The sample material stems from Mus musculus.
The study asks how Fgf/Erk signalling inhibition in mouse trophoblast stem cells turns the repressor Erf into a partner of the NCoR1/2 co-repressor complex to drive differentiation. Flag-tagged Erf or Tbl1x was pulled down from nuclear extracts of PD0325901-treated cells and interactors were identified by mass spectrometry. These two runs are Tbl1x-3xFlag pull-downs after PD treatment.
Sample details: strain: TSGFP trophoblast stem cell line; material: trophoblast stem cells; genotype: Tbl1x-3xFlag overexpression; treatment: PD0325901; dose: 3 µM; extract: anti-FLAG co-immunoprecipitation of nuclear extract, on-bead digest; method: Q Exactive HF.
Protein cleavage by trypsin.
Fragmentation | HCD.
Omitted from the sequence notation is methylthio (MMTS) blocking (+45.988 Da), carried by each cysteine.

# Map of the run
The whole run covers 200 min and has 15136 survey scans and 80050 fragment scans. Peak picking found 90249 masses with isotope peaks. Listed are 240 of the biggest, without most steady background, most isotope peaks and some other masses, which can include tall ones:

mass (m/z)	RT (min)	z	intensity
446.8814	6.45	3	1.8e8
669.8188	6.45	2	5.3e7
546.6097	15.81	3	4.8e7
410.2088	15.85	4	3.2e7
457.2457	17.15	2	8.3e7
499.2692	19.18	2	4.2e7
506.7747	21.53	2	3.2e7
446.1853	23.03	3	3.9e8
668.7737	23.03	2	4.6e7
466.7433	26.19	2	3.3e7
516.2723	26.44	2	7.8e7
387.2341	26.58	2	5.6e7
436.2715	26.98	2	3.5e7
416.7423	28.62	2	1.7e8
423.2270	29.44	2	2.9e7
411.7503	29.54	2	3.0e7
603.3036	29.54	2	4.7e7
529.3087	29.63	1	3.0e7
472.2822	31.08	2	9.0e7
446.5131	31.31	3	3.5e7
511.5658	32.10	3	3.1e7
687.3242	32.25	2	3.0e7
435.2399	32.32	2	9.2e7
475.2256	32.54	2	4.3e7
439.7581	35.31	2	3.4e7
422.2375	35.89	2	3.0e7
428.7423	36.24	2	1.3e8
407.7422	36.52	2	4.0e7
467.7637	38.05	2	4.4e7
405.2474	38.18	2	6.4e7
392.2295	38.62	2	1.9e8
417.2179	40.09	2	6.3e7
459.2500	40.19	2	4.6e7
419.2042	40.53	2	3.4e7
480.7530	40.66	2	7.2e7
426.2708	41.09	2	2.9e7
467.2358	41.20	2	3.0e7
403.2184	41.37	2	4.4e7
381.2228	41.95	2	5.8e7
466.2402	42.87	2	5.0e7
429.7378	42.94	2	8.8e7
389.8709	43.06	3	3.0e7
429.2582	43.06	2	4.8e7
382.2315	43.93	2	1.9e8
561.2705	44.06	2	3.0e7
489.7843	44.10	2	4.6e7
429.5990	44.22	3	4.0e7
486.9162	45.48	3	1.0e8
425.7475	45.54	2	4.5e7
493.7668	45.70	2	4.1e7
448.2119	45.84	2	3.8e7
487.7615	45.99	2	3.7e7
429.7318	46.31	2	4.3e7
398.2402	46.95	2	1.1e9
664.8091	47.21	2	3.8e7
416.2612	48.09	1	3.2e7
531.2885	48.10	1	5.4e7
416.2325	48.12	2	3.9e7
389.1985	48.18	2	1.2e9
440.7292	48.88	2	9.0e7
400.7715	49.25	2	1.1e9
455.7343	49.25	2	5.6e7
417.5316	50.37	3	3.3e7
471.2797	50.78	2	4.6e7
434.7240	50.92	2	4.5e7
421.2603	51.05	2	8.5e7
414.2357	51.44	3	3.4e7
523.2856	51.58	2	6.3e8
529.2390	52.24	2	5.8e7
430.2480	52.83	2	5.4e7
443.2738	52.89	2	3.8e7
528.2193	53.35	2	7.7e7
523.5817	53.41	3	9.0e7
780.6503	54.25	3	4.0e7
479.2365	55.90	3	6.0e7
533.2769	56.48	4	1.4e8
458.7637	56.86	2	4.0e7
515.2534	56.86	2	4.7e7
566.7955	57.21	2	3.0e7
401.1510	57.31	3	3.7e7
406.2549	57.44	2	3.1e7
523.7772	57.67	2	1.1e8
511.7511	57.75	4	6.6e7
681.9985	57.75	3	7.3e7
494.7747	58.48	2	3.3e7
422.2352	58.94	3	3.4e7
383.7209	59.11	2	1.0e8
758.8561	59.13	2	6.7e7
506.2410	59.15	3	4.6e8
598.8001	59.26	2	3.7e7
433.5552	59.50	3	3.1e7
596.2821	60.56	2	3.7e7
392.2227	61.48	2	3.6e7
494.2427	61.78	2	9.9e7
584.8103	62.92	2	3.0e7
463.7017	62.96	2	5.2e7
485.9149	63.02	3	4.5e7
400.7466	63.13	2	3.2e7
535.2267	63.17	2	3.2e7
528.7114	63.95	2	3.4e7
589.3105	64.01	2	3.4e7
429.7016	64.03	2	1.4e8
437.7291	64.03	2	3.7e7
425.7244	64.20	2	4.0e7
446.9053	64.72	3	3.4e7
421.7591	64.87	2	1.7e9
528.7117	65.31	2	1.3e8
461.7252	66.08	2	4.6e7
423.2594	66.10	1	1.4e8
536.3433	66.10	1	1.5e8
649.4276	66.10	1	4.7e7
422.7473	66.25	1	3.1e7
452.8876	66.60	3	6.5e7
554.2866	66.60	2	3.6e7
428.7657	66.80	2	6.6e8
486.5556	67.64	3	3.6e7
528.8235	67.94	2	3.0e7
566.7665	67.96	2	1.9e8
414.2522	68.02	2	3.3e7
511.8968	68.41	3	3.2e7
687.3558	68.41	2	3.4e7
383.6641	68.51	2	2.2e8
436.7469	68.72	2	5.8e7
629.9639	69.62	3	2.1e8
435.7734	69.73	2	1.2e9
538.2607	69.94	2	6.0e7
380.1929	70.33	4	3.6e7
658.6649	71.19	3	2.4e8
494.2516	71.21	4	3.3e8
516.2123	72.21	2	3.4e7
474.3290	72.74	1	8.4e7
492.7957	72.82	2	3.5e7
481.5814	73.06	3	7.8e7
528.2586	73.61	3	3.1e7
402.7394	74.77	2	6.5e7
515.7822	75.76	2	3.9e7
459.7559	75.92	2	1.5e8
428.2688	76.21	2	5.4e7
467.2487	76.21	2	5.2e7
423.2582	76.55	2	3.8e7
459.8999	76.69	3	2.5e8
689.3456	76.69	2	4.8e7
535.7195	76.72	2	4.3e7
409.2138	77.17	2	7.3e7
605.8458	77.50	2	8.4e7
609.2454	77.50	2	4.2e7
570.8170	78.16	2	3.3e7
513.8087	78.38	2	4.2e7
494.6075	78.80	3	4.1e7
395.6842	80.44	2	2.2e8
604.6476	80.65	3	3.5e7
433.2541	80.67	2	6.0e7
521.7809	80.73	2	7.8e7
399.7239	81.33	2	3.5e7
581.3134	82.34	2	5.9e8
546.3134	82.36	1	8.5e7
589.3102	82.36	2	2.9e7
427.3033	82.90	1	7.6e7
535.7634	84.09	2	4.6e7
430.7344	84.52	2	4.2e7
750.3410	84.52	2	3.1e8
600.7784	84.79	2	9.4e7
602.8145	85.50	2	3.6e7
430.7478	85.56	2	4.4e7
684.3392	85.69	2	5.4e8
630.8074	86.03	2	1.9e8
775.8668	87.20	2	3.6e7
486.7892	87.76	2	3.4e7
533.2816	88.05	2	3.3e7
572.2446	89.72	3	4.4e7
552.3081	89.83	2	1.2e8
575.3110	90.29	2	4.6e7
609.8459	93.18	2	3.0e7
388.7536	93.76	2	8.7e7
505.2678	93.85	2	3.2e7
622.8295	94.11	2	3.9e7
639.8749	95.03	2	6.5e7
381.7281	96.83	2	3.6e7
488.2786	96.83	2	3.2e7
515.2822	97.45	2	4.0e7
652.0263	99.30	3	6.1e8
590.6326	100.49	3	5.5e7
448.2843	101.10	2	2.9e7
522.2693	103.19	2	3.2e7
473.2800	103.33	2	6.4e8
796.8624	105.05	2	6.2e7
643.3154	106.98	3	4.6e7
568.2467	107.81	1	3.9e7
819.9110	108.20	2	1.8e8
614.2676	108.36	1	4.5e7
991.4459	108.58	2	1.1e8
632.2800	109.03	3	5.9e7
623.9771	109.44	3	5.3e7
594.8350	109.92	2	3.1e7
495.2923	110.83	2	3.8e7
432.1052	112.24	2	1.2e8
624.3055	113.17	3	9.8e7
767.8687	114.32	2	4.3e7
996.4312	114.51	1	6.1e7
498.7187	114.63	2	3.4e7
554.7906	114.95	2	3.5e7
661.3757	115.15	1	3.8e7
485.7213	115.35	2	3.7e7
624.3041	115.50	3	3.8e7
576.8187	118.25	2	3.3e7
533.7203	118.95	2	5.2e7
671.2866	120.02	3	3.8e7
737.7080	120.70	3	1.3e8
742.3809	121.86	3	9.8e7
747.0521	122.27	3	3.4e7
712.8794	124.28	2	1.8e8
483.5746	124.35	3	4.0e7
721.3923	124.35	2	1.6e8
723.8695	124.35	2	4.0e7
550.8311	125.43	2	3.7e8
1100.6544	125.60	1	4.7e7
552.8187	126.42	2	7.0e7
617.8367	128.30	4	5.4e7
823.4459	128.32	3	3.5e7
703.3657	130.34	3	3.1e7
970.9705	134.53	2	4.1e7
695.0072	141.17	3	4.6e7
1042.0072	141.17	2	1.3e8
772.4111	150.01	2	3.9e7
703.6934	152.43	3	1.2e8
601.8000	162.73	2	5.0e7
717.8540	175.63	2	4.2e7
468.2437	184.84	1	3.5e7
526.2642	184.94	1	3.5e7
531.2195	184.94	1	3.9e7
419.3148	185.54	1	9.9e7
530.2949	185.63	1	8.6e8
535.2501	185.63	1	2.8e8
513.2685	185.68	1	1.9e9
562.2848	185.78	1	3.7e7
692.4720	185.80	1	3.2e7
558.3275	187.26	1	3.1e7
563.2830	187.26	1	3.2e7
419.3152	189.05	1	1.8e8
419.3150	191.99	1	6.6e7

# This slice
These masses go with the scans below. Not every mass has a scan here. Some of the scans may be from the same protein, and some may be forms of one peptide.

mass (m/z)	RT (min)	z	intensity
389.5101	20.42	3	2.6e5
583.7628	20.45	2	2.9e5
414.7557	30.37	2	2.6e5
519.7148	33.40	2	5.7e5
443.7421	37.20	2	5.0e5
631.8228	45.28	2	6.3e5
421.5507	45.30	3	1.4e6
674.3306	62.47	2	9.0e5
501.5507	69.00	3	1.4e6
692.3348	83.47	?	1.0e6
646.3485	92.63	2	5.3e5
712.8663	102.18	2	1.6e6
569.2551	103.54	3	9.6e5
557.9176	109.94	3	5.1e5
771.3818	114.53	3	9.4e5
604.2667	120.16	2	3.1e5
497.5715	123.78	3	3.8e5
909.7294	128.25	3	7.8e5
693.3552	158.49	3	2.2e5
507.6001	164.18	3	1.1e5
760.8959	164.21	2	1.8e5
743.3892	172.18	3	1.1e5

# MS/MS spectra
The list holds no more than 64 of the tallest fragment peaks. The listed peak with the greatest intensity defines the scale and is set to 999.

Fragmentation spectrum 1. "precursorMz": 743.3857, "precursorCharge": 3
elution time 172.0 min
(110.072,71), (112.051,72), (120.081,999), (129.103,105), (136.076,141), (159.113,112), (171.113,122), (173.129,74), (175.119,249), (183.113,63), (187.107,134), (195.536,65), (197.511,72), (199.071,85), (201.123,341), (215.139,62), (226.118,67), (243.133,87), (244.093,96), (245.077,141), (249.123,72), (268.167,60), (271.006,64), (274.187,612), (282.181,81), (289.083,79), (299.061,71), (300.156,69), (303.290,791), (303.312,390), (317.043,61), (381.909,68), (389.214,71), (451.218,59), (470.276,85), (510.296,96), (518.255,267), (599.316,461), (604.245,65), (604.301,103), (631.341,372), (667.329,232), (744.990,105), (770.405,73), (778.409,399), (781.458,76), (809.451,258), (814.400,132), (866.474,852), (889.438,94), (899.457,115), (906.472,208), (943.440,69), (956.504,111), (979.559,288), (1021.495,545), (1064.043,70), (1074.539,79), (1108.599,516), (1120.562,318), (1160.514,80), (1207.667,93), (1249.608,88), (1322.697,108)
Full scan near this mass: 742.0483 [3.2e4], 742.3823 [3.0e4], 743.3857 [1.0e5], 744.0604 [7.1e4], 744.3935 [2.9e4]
What each peak is:
120.081	imm F
171.113	int. LG
175.119	y1
215.139	int. LE-CO
243.133	int. LE
244.093	int. DQ
245.077	int. ED
268.167	int. PLG
274.187	y2
300.156	int. GLE
389.214	y3
470.276	b4
510.296	int. PLGLE
518.255	y4
599.316	b5
631.341	y5
778.409	y6
781.458	a7
809.451	b7
866.474	b8
889.438	y7-NH3
906.472	y7
979.559	b9
1021.495	y8
1108.599	b10
1120.562	y9
1207.667	b11
1249.608	y10
1322.697	b12
Putative peptide: RLAEEPLGLEVDQFLEDVR
Reliability: 0.90

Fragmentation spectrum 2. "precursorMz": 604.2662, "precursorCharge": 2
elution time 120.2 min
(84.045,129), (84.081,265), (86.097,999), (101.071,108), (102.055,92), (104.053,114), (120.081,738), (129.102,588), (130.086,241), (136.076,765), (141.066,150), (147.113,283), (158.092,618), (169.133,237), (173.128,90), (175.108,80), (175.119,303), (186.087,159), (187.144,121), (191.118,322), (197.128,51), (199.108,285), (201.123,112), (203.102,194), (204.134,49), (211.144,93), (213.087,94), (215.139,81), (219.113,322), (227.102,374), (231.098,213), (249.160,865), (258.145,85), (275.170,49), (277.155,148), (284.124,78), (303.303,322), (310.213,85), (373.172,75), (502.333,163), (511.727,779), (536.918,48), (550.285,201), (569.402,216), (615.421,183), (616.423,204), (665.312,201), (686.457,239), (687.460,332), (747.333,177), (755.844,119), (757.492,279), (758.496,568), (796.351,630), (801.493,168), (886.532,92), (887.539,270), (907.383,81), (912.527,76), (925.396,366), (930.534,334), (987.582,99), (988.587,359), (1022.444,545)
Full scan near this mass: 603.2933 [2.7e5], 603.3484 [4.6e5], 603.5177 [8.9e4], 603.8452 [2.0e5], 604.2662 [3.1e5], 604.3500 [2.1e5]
What each peak is:
84.045	imm E-H2O
86.097	imm L/I
102.055	imm E
104.053	imm M
158.092	a2
175.119	y1
186.087	b2
511.727	y8++
550.285	y4
665.312	y5
796.351	y6
907.383	y7-H2O
925.396	y7
1022.444	y8
Putative peptide: NAPEMDCLIR
Reliability: 0.99
Likely co-fragmented peptide: FATEAAITILR, 2+, precursor 603.35. Ions: b2 219.113, y4 502.333, y5 615.421, y6 686.457, y7 757.492, y8 886.532, y9 987.582

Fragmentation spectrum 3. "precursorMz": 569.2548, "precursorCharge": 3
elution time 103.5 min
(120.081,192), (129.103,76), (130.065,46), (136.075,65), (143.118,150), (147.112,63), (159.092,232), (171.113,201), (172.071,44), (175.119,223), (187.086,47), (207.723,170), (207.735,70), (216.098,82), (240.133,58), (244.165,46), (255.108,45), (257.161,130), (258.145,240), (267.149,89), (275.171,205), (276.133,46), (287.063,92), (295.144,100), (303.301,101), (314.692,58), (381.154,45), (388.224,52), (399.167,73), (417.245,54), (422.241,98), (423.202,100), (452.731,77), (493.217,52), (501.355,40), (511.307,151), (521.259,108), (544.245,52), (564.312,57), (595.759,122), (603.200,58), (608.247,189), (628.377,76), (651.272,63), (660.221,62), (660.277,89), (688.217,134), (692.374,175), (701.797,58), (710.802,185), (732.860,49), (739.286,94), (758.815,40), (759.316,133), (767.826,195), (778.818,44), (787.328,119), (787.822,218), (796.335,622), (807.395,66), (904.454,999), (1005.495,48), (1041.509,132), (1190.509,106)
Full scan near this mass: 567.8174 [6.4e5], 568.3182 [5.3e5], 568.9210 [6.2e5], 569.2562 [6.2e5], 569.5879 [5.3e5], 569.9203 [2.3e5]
What each peak is:
120.081	imm F
143.118	a2
171.113	b2
172.071	int. GN
175.119	y1
216.098	int. NT
257.161	a3
267.149	b3-H2O
276.133	int. QF
287.063	int. CH
417.245	y3
452.731	y7++
521.259	y8++
564.312	y4
595.759	y9++
651.272	y10-H2O++
660.277	y10++
692.374	y5
701.797	y11-H2O++
710.802	y11++
758.815	y12-H2O++
759.316	y12-NH3++
767.826	y12++
787.328	y13-H2O++
787.822	y13-NH3++
796.335	y13++
807.395	y6
904.454	y7
1041.509	y8
1190.509	y9
Putative peptide: LGNTECHPDQFLER at M+1
Reliability: 0.99

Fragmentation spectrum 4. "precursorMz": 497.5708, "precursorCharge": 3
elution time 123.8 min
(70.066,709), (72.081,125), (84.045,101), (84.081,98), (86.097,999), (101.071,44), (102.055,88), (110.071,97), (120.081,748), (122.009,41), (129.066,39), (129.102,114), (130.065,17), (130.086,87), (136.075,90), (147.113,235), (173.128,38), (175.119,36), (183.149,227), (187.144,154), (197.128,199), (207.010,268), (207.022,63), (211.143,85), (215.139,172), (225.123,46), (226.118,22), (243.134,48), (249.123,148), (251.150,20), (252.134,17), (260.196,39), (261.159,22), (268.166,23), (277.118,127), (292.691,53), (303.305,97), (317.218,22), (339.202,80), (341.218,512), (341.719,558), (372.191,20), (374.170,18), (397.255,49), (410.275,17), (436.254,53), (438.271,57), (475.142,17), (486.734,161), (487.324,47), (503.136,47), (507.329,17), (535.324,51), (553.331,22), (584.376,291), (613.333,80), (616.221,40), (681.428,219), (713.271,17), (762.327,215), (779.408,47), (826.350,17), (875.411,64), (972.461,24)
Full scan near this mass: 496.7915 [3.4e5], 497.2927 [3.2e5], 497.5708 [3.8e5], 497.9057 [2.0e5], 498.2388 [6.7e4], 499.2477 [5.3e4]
What each peak is:
70.066	imm P
84.045	imm E-H2O
84.081	imm K-NH3
86.097	imm L/I
102.055	a1
110.071	imm H
120.081	imm F
129.102	y1-H2O
130.086	y1-NH3
147.113	y1
183.149	int. PL-CO
211.143	int. PL
215.139	a2
225.123	b2-H2O
243.134	b2
249.123	int. FE-CO
251.150	int. HL
260.196	y2
261.159	int. LF
277.118	int. FE
372.191	b3-H2O
374.170	int. FEP
397.255	y3
486.734	y8++
503.136	int. CSEH
613.333	y5
713.271	int. PLCSEH
762.327	y6
875.411	y7
972.461	y8
Putative peptide: ELFEPLCSEHLK
Reliability: 0.99

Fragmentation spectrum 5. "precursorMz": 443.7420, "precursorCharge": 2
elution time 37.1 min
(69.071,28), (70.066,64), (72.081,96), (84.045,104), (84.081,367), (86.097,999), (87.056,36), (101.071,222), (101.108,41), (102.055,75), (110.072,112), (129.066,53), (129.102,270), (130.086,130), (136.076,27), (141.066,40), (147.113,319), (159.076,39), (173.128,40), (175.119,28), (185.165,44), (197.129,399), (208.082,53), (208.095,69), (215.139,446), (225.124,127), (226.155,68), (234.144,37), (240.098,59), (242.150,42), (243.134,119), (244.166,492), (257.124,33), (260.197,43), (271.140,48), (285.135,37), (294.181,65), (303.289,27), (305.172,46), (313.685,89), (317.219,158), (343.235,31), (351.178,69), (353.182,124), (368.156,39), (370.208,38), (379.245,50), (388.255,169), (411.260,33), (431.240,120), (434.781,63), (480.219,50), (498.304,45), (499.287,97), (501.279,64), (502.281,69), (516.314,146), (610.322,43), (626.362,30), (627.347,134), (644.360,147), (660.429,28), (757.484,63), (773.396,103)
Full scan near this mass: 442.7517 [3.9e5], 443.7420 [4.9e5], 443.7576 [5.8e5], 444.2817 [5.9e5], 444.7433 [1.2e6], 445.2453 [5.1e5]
What each peak is:
72.081	imm V
84.045	imm E-H2O
84.081	imm K-NH3
86.097	imm L/I
87.056	imm N
101.108	imm K
102.055	imm E
110.072	imm H
129.102	y1-H2O
130.086	y1-NH3
147.113	y1
215.139	a2
225.124	b2-H2O
243.134	b2
294.181	y2
351.178	int. NVH
431.240	y3
480.219	int. ENVH
773.396	y6
Putative peptide: IENVHFK
Reliability: 0.98

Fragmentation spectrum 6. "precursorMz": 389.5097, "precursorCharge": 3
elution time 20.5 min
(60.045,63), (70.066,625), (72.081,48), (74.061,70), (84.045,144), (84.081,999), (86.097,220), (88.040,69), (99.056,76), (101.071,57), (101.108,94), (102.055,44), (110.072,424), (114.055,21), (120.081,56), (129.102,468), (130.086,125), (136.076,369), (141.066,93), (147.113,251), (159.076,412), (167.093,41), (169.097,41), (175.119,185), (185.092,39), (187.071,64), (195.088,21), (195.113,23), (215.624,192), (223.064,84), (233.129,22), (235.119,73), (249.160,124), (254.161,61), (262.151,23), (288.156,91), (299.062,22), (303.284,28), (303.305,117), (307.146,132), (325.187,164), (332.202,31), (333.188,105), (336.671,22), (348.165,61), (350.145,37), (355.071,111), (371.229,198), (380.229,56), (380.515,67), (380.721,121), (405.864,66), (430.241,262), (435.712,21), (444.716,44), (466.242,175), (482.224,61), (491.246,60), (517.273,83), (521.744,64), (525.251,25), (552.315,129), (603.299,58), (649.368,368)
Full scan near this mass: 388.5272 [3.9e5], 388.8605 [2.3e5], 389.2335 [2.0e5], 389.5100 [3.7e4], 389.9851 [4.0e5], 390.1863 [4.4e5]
What each peak is:
60.045	imm S
70.066	imm P
74.061	y1++
84.045	imm E-H2O
84.081	imm K-NH3
101.071	imm Q
101.108	a1
102.055	imm E
129.102	y1-H2O
130.086	y1-NH3
147.113	y1
Putative peptide: KESEQPACTK
Reliability: 0.30
Other possibilities: other [0.70]

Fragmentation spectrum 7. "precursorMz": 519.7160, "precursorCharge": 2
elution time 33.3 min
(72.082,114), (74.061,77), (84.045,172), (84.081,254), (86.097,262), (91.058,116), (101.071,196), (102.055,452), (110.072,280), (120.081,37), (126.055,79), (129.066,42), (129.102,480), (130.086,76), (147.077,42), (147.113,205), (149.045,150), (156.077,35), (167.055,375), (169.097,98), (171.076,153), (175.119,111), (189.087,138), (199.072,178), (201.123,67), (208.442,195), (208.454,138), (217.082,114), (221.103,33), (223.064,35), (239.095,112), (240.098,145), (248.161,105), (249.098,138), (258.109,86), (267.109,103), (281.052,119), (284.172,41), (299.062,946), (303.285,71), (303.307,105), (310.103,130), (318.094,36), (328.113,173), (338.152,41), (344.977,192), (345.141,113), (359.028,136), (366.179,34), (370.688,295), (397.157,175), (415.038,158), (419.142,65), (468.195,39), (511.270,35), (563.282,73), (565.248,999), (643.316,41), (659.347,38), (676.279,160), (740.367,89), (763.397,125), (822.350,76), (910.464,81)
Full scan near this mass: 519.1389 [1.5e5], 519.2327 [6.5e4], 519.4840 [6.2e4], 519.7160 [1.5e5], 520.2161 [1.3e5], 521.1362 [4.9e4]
What each peak is:
74.061	imm T
84.045	imm E-H2O
84.081	imm K-NH3
101.071	imm Q
102.055	a1
129.102	y1-H2O
130.086	y1-NH3
147.113	y1
189.087	a2
199.072	b2-H2O
217.082	b2
248.161	y2
318.094	int. PAC
328.113	b3-H2O
338.152	y6-H2O++
345.141	int. SEQ
397.157	y3
419.142	int. PACT
468.195	y4
565.248	y5
676.279	y6-NH3
822.350	y7
Putative peptide: ESEQPACTK
Reliability: 0.99

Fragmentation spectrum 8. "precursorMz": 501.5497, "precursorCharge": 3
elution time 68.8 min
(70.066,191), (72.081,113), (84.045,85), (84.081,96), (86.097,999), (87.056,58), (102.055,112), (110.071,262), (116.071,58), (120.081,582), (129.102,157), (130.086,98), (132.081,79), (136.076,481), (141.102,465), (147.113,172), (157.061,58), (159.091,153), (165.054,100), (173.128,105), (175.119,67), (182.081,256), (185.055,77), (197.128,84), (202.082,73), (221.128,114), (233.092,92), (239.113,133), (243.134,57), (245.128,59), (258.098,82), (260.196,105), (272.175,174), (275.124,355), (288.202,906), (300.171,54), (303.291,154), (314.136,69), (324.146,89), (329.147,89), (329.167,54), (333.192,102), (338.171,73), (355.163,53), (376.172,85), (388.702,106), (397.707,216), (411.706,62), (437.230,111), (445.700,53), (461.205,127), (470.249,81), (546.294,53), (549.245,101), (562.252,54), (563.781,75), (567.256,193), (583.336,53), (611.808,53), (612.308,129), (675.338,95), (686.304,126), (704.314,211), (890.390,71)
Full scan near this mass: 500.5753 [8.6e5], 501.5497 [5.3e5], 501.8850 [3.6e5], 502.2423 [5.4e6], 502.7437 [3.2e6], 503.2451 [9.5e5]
What each peak is:
84.045	imm E-H2O
84.081	imm K-NH3
86.097	imm L/I
87.056	imm N
102.055	imm E
110.071	imm H
129.102	y1-H2O
130.086	y1-NH3
147.113	y1
159.091	imm W
185.055	b2-NH3
202.082	b2
333.192	y2
437.230	int. IHW
470.249	y3
583.336	y4
Putative peptide: SNDDEETEIHWK
Reliability: 0.90

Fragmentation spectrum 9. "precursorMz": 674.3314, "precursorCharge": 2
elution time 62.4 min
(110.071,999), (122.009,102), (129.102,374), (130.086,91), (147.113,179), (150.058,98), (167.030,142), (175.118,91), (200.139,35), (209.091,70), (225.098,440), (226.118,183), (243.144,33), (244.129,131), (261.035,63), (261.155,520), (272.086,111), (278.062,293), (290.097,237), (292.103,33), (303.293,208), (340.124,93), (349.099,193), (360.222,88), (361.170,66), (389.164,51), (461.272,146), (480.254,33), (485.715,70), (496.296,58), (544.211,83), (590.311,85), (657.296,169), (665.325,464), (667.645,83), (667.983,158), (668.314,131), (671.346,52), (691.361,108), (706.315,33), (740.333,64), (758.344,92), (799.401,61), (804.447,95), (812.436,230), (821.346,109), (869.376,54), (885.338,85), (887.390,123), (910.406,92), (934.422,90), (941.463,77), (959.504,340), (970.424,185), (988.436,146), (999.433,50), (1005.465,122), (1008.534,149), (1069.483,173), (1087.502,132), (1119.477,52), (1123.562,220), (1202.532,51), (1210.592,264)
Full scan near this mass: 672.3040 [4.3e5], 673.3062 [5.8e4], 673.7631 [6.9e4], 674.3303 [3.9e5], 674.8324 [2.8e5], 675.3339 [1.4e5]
What each peak is:
110.071	imm H
129.102	y1-H2O
130.086	y1-NH3
147.113	y1
225.098	b2
243.144	y2-H2O
244.129	y2-NH3
261.155	y2
340.124	b3
360.222	y3
461.272	y4
485.715	b9-H2O++
544.211	b5
590.311	y5
657.296	b6
665.325	prec-H2O++
691.361	y6
740.333	b7-H2O
758.344	b7
804.447	y7
869.376	b8-H2O
887.390	b8
970.424	b9-H2O
988.436	b9
1008.534	y9
1069.483	b10-H2O
1087.502	b10
1123.562	y10
1210.592	y11
Putative peptide: HSDGFLTETVNK
Reliability: 0.99

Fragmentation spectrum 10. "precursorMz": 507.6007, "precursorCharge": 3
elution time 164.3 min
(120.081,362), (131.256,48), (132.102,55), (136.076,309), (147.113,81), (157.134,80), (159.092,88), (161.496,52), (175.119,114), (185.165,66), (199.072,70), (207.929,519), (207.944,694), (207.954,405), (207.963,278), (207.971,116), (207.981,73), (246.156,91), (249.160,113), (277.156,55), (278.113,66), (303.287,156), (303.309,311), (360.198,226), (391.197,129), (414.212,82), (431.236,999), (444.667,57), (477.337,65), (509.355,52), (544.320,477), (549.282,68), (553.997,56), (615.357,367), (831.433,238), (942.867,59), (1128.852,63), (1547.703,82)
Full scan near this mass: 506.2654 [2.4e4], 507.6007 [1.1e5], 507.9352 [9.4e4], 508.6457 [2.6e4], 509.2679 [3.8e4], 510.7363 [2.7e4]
What each peak is:
136.076	imm Y
159.092	imm W
175.119	y1
246.156	y2
249.160	a2
277.156	b2
278.113	int. YN
360.198	y3
391.197	b3
414.212	y4-NH3
431.236	y4
544.320	y5
615.357	y6
831.433	y8
Putative peptide: LYNWLSEALANAR
Reliability: 0.99

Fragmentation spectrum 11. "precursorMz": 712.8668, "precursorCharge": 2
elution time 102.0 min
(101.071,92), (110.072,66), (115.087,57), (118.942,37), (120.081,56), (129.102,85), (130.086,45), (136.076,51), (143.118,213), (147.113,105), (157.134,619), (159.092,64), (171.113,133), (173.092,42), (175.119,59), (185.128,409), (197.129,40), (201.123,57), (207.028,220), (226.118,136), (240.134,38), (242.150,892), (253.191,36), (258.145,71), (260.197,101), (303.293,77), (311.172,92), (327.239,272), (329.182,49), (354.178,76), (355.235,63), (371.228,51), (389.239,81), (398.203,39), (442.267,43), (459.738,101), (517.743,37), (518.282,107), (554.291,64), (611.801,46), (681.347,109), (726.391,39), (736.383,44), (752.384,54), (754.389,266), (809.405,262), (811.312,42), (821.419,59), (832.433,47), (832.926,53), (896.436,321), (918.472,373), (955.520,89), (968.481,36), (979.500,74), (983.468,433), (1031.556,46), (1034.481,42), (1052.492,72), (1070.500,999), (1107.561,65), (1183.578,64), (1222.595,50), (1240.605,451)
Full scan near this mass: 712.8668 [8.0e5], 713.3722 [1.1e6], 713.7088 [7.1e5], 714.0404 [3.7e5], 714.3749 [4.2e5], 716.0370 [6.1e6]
What each peak is:
129.102	y1-H2O
130.086	y1-NH3
136.076	imm Y
143.118	int. LG-CO
147.113	y1
157.134	a2
171.113	int. LG
185.128	b2
201.123	int. LS
240.134	int. GLS-H2O
242.150	b3
258.145	int. GLS
260.197	y2
327.239	a4
355.235	b4
371.228	y3-H2O
389.239	y3
442.267	b5
518.282	y4
611.801	y12-H2O++
681.347	y5
752.384	y6
809.405	y7
896.436	y8
983.468	y9
1052.492	y10-H2O
1070.500	y10
1183.578	y11
1222.595	y12-H2O
1240.605	y12
Putative peptide: ALGLSSSGAYEELK
Reliability: 0.99
Likely co-fragmented peptide: FSHPTALPQQLPSQQLMSK, 3+, precursor 713.37. Ions: b7 754.389, y7 821.419, y8 918.472, b9 979.500, y9 1031.556, b10 1107.561

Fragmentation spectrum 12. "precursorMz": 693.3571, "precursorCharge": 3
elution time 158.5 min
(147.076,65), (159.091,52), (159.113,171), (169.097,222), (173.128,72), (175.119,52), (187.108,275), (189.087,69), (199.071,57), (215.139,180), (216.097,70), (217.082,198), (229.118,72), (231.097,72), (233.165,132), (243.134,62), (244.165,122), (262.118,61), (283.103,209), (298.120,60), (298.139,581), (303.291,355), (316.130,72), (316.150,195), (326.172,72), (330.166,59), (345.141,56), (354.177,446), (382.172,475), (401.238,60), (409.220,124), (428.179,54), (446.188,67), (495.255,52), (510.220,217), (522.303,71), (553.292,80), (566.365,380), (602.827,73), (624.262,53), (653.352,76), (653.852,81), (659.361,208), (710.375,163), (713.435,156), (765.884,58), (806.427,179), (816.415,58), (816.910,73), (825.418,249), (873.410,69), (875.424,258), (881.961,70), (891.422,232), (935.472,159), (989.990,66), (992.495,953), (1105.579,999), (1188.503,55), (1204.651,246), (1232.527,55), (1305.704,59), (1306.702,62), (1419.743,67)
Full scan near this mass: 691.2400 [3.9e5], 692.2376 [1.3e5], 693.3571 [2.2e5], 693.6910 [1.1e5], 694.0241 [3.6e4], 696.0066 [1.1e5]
What each peak is:
159.113	a2
169.097	b2-H2O
175.119	y1
187.108	b2
189.087	int. SE-CO
199.071	int. SE-H2O
215.139	int. IT
216.097	int. NT
217.082	int. SE
231.097	int. TE
243.134	int. EI
298.139	b3-H2O
316.150	b3
330.166	int. SEI
345.141	int. TEN
409.220	y3
446.188	int. TENT
522.303	y4
553.292	y9++
602.827	y10++
653.352	y11++
653.852	y11++ iso1
659.361	y5
710.375	y12++
765.884	y13-H2O++
806.427	y6
816.415	y14-H2O++
816.910	y14-NH3++
825.418	y14++
881.961	y15++
935.472	y7
989.990	y17++
992.495	y8
1105.579	y9
1204.651	y10
1305.704	y11
1306.702	y11 iso1
1419.743	y12
Putative peptide: VSEITENTVLGEFHLFSR
Reliability: 0.99

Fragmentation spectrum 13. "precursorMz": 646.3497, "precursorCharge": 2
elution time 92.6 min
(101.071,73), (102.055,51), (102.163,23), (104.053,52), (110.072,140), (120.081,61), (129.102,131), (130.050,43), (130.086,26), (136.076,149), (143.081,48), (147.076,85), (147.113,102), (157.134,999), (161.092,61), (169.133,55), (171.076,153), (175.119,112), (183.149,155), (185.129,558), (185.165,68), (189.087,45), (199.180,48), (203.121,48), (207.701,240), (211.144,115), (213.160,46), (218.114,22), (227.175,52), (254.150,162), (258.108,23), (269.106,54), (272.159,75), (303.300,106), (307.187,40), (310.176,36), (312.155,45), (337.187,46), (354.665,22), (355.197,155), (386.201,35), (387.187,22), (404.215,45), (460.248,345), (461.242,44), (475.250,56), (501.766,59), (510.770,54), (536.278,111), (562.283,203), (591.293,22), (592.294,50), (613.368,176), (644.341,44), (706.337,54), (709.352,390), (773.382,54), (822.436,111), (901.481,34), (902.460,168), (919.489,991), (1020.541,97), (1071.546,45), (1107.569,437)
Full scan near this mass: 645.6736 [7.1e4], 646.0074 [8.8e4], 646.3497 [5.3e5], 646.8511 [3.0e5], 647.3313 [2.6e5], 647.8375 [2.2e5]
What each peak is:
101.071	imm Q
102.055	imm E
120.081	imm F
129.102	y1-H2O
130.086	y1-NH3
147.113	y1
157.134	a2
161.092	int. ST-CO
171.076	int. ST-H2O
183.149	int. PI-CO
185.129	b2
189.087	int. ST
211.144	int. PI
254.150	b3-H2O
258.108	int. QE
272.159	b3
355.197	b4-H2O
386.201	y3-H2O
387.187	y3-NH3
404.215	y3
460.248	y8++
475.250	y4
501.766	y9-H2O++
510.770	y9++
562.283	y5
644.341	int. PIFSAQ
709.352	y6
822.436	y7
901.481	y8-H2O
902.460	y8-NH3
919.489	y8
1020.541	y9
1107.569	y10
Putative peptide: AISTPIFSAQEK
Reliability: 0.99

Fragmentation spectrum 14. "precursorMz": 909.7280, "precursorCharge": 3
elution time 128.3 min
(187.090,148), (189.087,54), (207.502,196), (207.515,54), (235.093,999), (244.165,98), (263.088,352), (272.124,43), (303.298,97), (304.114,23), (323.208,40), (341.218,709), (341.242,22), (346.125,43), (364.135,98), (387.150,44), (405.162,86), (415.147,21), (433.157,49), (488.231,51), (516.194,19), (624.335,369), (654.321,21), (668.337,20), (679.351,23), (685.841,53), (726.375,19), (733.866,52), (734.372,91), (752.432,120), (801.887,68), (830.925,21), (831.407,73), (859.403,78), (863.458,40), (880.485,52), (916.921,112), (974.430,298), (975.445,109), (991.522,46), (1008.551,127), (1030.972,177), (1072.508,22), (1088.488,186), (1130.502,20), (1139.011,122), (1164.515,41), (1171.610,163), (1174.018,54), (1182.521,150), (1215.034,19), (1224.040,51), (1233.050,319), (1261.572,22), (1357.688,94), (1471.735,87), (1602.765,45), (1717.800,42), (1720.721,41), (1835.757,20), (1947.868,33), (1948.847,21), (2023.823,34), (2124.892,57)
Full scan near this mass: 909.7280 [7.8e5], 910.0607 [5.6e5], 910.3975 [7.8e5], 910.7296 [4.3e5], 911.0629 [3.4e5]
What each peak is:
189.087	int. TS
235.093	a2
244.165	y2
263.088	b2
304.114	int. STD
323.208	y3-H2O
341.218	y3
346.125	b3-H2O
364.135	b3
405.162	int. TSTD
433.157	b4-H2O
624.335	y6
679.351	y11++
752.432	y7
801.887	y13++
859.403	y14++
863.458	y8-NH3
880.485	y8
916.921	y15++
974.430	y16++
991.522	y9-NH3
1008.551	y9
1030.972	y17++
1088.488	y18++
1130.502	y19-NH3++
1139.011	y19++
1171.610	y10
1174.018	y20-NH3++
1182.521	y20++
1224.040	y21-H2O++
1233.050	y21++
1357.688	y11
1471.735	y12
1602.765	y13
1717.800	y14
1947.868	y16
Putative peptide: CITSTDIDDDMNWYQQKPGEPPK
Reliability: 0.99

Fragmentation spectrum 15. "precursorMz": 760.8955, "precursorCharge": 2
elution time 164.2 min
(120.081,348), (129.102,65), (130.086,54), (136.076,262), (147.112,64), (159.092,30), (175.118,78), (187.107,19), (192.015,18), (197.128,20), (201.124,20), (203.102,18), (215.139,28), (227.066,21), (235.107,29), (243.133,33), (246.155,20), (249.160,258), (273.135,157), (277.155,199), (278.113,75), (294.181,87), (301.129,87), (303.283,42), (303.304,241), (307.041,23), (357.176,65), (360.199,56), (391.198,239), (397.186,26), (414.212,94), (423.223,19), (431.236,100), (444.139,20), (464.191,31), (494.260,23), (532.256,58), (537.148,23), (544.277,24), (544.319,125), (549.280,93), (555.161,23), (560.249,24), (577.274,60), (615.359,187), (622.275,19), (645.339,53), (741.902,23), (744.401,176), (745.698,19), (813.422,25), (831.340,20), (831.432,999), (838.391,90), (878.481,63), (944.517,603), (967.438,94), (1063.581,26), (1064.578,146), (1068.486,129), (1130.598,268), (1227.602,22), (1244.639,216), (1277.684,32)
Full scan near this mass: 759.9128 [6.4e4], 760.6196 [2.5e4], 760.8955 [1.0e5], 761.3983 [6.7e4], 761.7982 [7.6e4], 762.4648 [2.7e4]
The same neutral mass as scan 10, at another charge and at about the same time. The peaks in common include scan 10's b3, y1, y2, y3, y4, y5, y6 and y8.
What each peak is:
136.076	imm Y
159.092	imm W
175.118	y1
201.124	int. LS
246.155	y2
249.160	a2
273.135	int. NW-CO
277.155	b2
278.113	int. YN
301.129	int. NW
360.199	y3
391.198	b3
414.212	y4-NH3
431.236	y4
464.191	int. YNW
544.319	y5
549.280	a4
560.249	b4-NH3
577.274	b4
615.359	y6
744.401	y7
813.422	y8-H2O
831.432	y8
944.517	y9
1130.598	y10
1227.602	y11-NH3
1244.639	y11
Putative peptide: LYNWLSEALANAR
Reliability: 0.99

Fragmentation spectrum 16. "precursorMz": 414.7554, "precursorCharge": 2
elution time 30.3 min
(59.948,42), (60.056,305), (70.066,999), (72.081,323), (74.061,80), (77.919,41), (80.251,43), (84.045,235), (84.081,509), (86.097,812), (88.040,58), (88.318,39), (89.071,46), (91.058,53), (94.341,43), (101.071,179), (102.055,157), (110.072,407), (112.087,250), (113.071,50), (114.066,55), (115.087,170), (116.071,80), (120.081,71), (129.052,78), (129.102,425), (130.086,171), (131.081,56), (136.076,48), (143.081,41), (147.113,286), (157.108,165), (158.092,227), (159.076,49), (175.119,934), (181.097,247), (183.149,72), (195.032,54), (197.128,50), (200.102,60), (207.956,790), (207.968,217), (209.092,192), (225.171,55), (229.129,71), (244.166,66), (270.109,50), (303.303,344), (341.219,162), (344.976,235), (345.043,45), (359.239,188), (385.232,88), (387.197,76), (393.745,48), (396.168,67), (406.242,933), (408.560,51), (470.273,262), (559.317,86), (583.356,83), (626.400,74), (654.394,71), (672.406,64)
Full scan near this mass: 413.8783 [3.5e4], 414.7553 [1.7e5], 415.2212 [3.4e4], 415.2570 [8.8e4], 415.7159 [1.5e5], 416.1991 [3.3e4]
What each peak is:
84.045	imm E-H2O
86.097	imm L/I
102.055	imm E
112.087	imm R-NH3
157.108	y1-H2O
158.092	y1-NH3
175.119	y1
229.129	y2-NH3
359.239	y3
406.242	prec-NH3++
470.273	b4
559.317	y5
583.356	b5
626.400	a6
654.394	b6
672.406	y6
Putative peptide: RLAELAR
Reliability: 0.95

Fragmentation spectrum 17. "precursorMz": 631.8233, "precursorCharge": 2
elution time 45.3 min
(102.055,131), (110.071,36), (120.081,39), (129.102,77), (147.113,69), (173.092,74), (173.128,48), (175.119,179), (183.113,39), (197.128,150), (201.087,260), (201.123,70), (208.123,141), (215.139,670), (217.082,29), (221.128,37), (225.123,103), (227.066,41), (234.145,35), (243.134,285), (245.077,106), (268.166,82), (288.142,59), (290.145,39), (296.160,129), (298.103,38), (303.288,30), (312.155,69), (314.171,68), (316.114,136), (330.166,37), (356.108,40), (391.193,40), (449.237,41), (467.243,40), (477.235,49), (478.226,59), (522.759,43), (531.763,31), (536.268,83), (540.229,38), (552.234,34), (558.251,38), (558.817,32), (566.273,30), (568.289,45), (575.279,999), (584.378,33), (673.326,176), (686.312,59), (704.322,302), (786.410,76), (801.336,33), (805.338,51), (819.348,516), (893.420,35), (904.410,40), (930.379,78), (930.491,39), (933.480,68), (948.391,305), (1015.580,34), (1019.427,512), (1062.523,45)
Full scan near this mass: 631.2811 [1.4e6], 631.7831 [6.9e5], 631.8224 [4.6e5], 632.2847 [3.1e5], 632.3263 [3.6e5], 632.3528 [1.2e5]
What each peak is:
102.055	imm E
110.071	imm H
120.081	imm F
129.102	y1-H2O
147.113	y1
173.128	a2
183.113	b2-H2O
201.123	b2
234.145	y2
312.155	b3-H2O
330.166	b3
449.237	y4
467.243	y8++
477.235	b4
522.759	y9-H2O++
531.763	y9++
536.268	y5
566.273	y10-H2O++
575.279	y10++
673.326	y6
786.410	y7
933.480	y8
1062.523	y9
Putative peptide: LSEFIHSNTSK
Reliability: 0.99
Likely co-fragmented peptide: ELAEDEPSTDR, 2+, precursor 631.28. Ions: y1 175.119, b2 243.134, y2 290.145, b3 314.171, y3 391.193, y4 478.226, y6 704.322, y7 819.348, y8 948.391, y9 1019.427

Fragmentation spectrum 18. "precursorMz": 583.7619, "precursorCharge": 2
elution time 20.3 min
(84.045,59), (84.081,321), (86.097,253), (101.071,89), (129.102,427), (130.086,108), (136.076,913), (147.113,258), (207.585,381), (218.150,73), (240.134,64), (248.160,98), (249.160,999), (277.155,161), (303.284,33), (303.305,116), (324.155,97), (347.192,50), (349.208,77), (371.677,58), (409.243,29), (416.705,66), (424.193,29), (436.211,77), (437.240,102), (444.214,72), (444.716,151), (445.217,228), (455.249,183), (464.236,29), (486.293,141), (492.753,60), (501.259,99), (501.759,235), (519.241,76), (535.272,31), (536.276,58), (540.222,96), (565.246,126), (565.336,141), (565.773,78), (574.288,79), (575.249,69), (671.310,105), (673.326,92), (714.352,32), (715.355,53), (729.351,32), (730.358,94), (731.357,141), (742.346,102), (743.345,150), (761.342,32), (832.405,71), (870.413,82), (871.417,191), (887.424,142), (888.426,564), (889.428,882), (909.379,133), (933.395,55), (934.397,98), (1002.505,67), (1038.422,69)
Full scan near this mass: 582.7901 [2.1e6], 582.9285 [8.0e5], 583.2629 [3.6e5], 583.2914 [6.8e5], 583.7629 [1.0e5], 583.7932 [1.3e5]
Compared with scan 7, this peptide measures about 128.09 Da heavier. The peaks in common include scan 7's y1, y2 and y5.
What each peak is:
84.045	imm E-H2O
84.081	imm K-NH3
101.071	imm Q
129.102	y1-H2O
130.086	y1-NH3
147.113	y1
240.134	b2-H2O
248.160	y2
565.246	y5
575.249	prec-NH3++
909.379	y8
1038.422	y9
Putative peptide: KESEQPACTK
Reliability: 0.90
Likely co-fragmented peptide: DSRPSQAAGDNQGDEAK, 3+, precursor 582.59. Ions: y2 218.150, y3 347.192, y5 519.241, b6 671.310, b7 742.346, y7 761.342, y9 933.395

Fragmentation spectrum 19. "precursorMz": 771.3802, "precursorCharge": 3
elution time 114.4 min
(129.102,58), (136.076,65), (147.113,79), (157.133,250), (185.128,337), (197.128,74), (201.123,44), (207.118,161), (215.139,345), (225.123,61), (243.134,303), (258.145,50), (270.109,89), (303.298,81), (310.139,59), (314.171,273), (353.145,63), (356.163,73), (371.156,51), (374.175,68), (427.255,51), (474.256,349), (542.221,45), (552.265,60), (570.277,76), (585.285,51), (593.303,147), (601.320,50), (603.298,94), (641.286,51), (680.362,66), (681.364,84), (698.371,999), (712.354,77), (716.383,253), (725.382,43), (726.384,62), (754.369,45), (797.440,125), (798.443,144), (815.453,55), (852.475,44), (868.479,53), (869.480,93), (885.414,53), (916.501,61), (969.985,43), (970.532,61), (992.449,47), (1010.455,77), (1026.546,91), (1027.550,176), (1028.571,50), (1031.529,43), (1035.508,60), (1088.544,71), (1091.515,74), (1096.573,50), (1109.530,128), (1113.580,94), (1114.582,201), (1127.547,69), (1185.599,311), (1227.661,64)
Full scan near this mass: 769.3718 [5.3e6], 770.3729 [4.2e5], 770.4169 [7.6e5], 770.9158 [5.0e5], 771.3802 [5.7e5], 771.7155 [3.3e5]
What each peak is:
129.102	y1-H2O
147.113	y1
197.128	int. VP
201.123	int. TV
215.139	a2
225.123	b2-H2O
243.134	b2
258.145	y2-H2O
270.109	int. PGD
356.163	b3-H2O
371.156	int. PGDT
374.175	b3
474.256	y4
585.285	y5-H2O
593.303	y11++
603.298	y5
698.371	y6-H2O
716.383	y6
797.440	y7-H2O
815.453	y7
916.501	y8
969.985	y18++
1010.455	b9-H2O
1031.529	y9
1035.508	y19++
1088.544	y10
1109.530	b10-H2O
1127.547	b10
1185.599	y11
Putative peptide: ELMLTSDHTVPGDTVLEPTEK
Reliability: 0.99
Likely co-fragmented peptide: ALELSGTAVPPDLEK, 2+, precursor 770.42. Ions: b2 185.128, b3 314.171, b4 427.255, y5 601.320, y8 868.479, y10 1026.546, y11 1113.580

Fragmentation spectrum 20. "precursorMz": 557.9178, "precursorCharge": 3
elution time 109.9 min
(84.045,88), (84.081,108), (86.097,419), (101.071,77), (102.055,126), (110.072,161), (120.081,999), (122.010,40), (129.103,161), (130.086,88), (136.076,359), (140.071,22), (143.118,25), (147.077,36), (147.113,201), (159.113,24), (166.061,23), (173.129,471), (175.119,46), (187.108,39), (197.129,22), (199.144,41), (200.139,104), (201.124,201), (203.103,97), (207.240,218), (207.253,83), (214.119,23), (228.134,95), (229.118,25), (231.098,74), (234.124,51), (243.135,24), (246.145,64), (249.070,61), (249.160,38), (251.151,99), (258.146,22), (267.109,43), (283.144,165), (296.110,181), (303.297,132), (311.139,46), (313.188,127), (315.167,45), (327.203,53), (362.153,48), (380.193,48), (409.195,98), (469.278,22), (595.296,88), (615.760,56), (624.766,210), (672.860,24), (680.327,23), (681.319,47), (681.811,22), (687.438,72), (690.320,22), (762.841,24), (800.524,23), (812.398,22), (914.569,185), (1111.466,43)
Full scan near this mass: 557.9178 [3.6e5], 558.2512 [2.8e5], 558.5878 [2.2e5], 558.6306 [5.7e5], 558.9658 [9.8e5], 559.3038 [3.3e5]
What each peak is:
84.045	imm E-H2O
84.081	imm K-NH3
86.097	imm L/I
102.055	imm E
110.072	imm H
120.081	imm F
129.103	y1-H2O
130.086	y1-NH3
136.076	imm Y
147.113	y1
159.113	int. SV-CO
187.108	int. SV
251.151	int. IH
267.109	int. HE
283.144	a2
296.110	y2
311.139	b2
380.193	int. IHE
409.195	y3
595.296	y5
615.760	y10-H2O++
624.766	y10++
690.320	b5
762.841	y12++
1111.466	y9
Putative peptide: FYIHEEEESVLCK
Reliability: 0.99

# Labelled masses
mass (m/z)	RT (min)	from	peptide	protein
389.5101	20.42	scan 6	KESEQPACTK (only a guess)	Tasor, if the peptide is right
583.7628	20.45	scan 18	KESEQPACTK	Tasor
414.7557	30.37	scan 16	RLAELAR	Nop53
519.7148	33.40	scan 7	ESEQPACTK	Tasor
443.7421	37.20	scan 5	IENVHFK	Tasor
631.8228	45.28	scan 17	LSEFIHSNTSK	Tasor
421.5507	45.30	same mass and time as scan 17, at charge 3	LSEFIHSNTSK	Tasor
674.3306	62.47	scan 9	HSDGFLTETVNK	Tasor
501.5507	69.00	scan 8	SNDDEETEIHWK	Tasor
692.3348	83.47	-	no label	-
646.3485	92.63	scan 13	AISTPIFSAQEK	Tasor
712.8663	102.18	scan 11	ALGLSSSGAYEELK	Tasor
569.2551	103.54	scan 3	LGNTECHPDQFLER at M+1	Tasor
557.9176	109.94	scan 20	FYIHEEEESVLCK	Tasor
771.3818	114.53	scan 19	ELMLTSDHTVPGDTVLEPTEK	Tasor
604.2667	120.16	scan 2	NAPEMDCLIR	Tasor
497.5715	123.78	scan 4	ELFEPLCSEHLK	Tasor
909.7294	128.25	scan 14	CITSTDIDDDMNWYQQKPGEPPK	Igkv17-121
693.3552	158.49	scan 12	VSEITENTVLGEFHLFSR	Tasor
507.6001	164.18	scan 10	LYNWLSEALANAR	Tasor
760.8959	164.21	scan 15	LYNWLSEALANAR	Tasor
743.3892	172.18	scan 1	RLAEEPLGLEVDQFLEDVR	Nop53

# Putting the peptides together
- Scans 1 and 16: 2 peptides of Ribosome biogenesis protein NOP53 (Nop53, Q8BK35). These scans cover residues 50-68 and 387-393 of its 484 residues.
- Scans 2, 3, 4, 5, 7, 8, 9, 10, 11, 12, 13, 15, 17, 18, 19 and 20: 15 peptides of Protein TASOR (Tasor, Q69ZR9). These scans cover residues 764-802, 816-832, 899-910, 968-985, 1001-1012, 1016-1026, 1088-1099, 1123-1143, 1189-1201, 1210-1223 and 1370-1379 of its 1610 residues. Scan 6 may belong here too.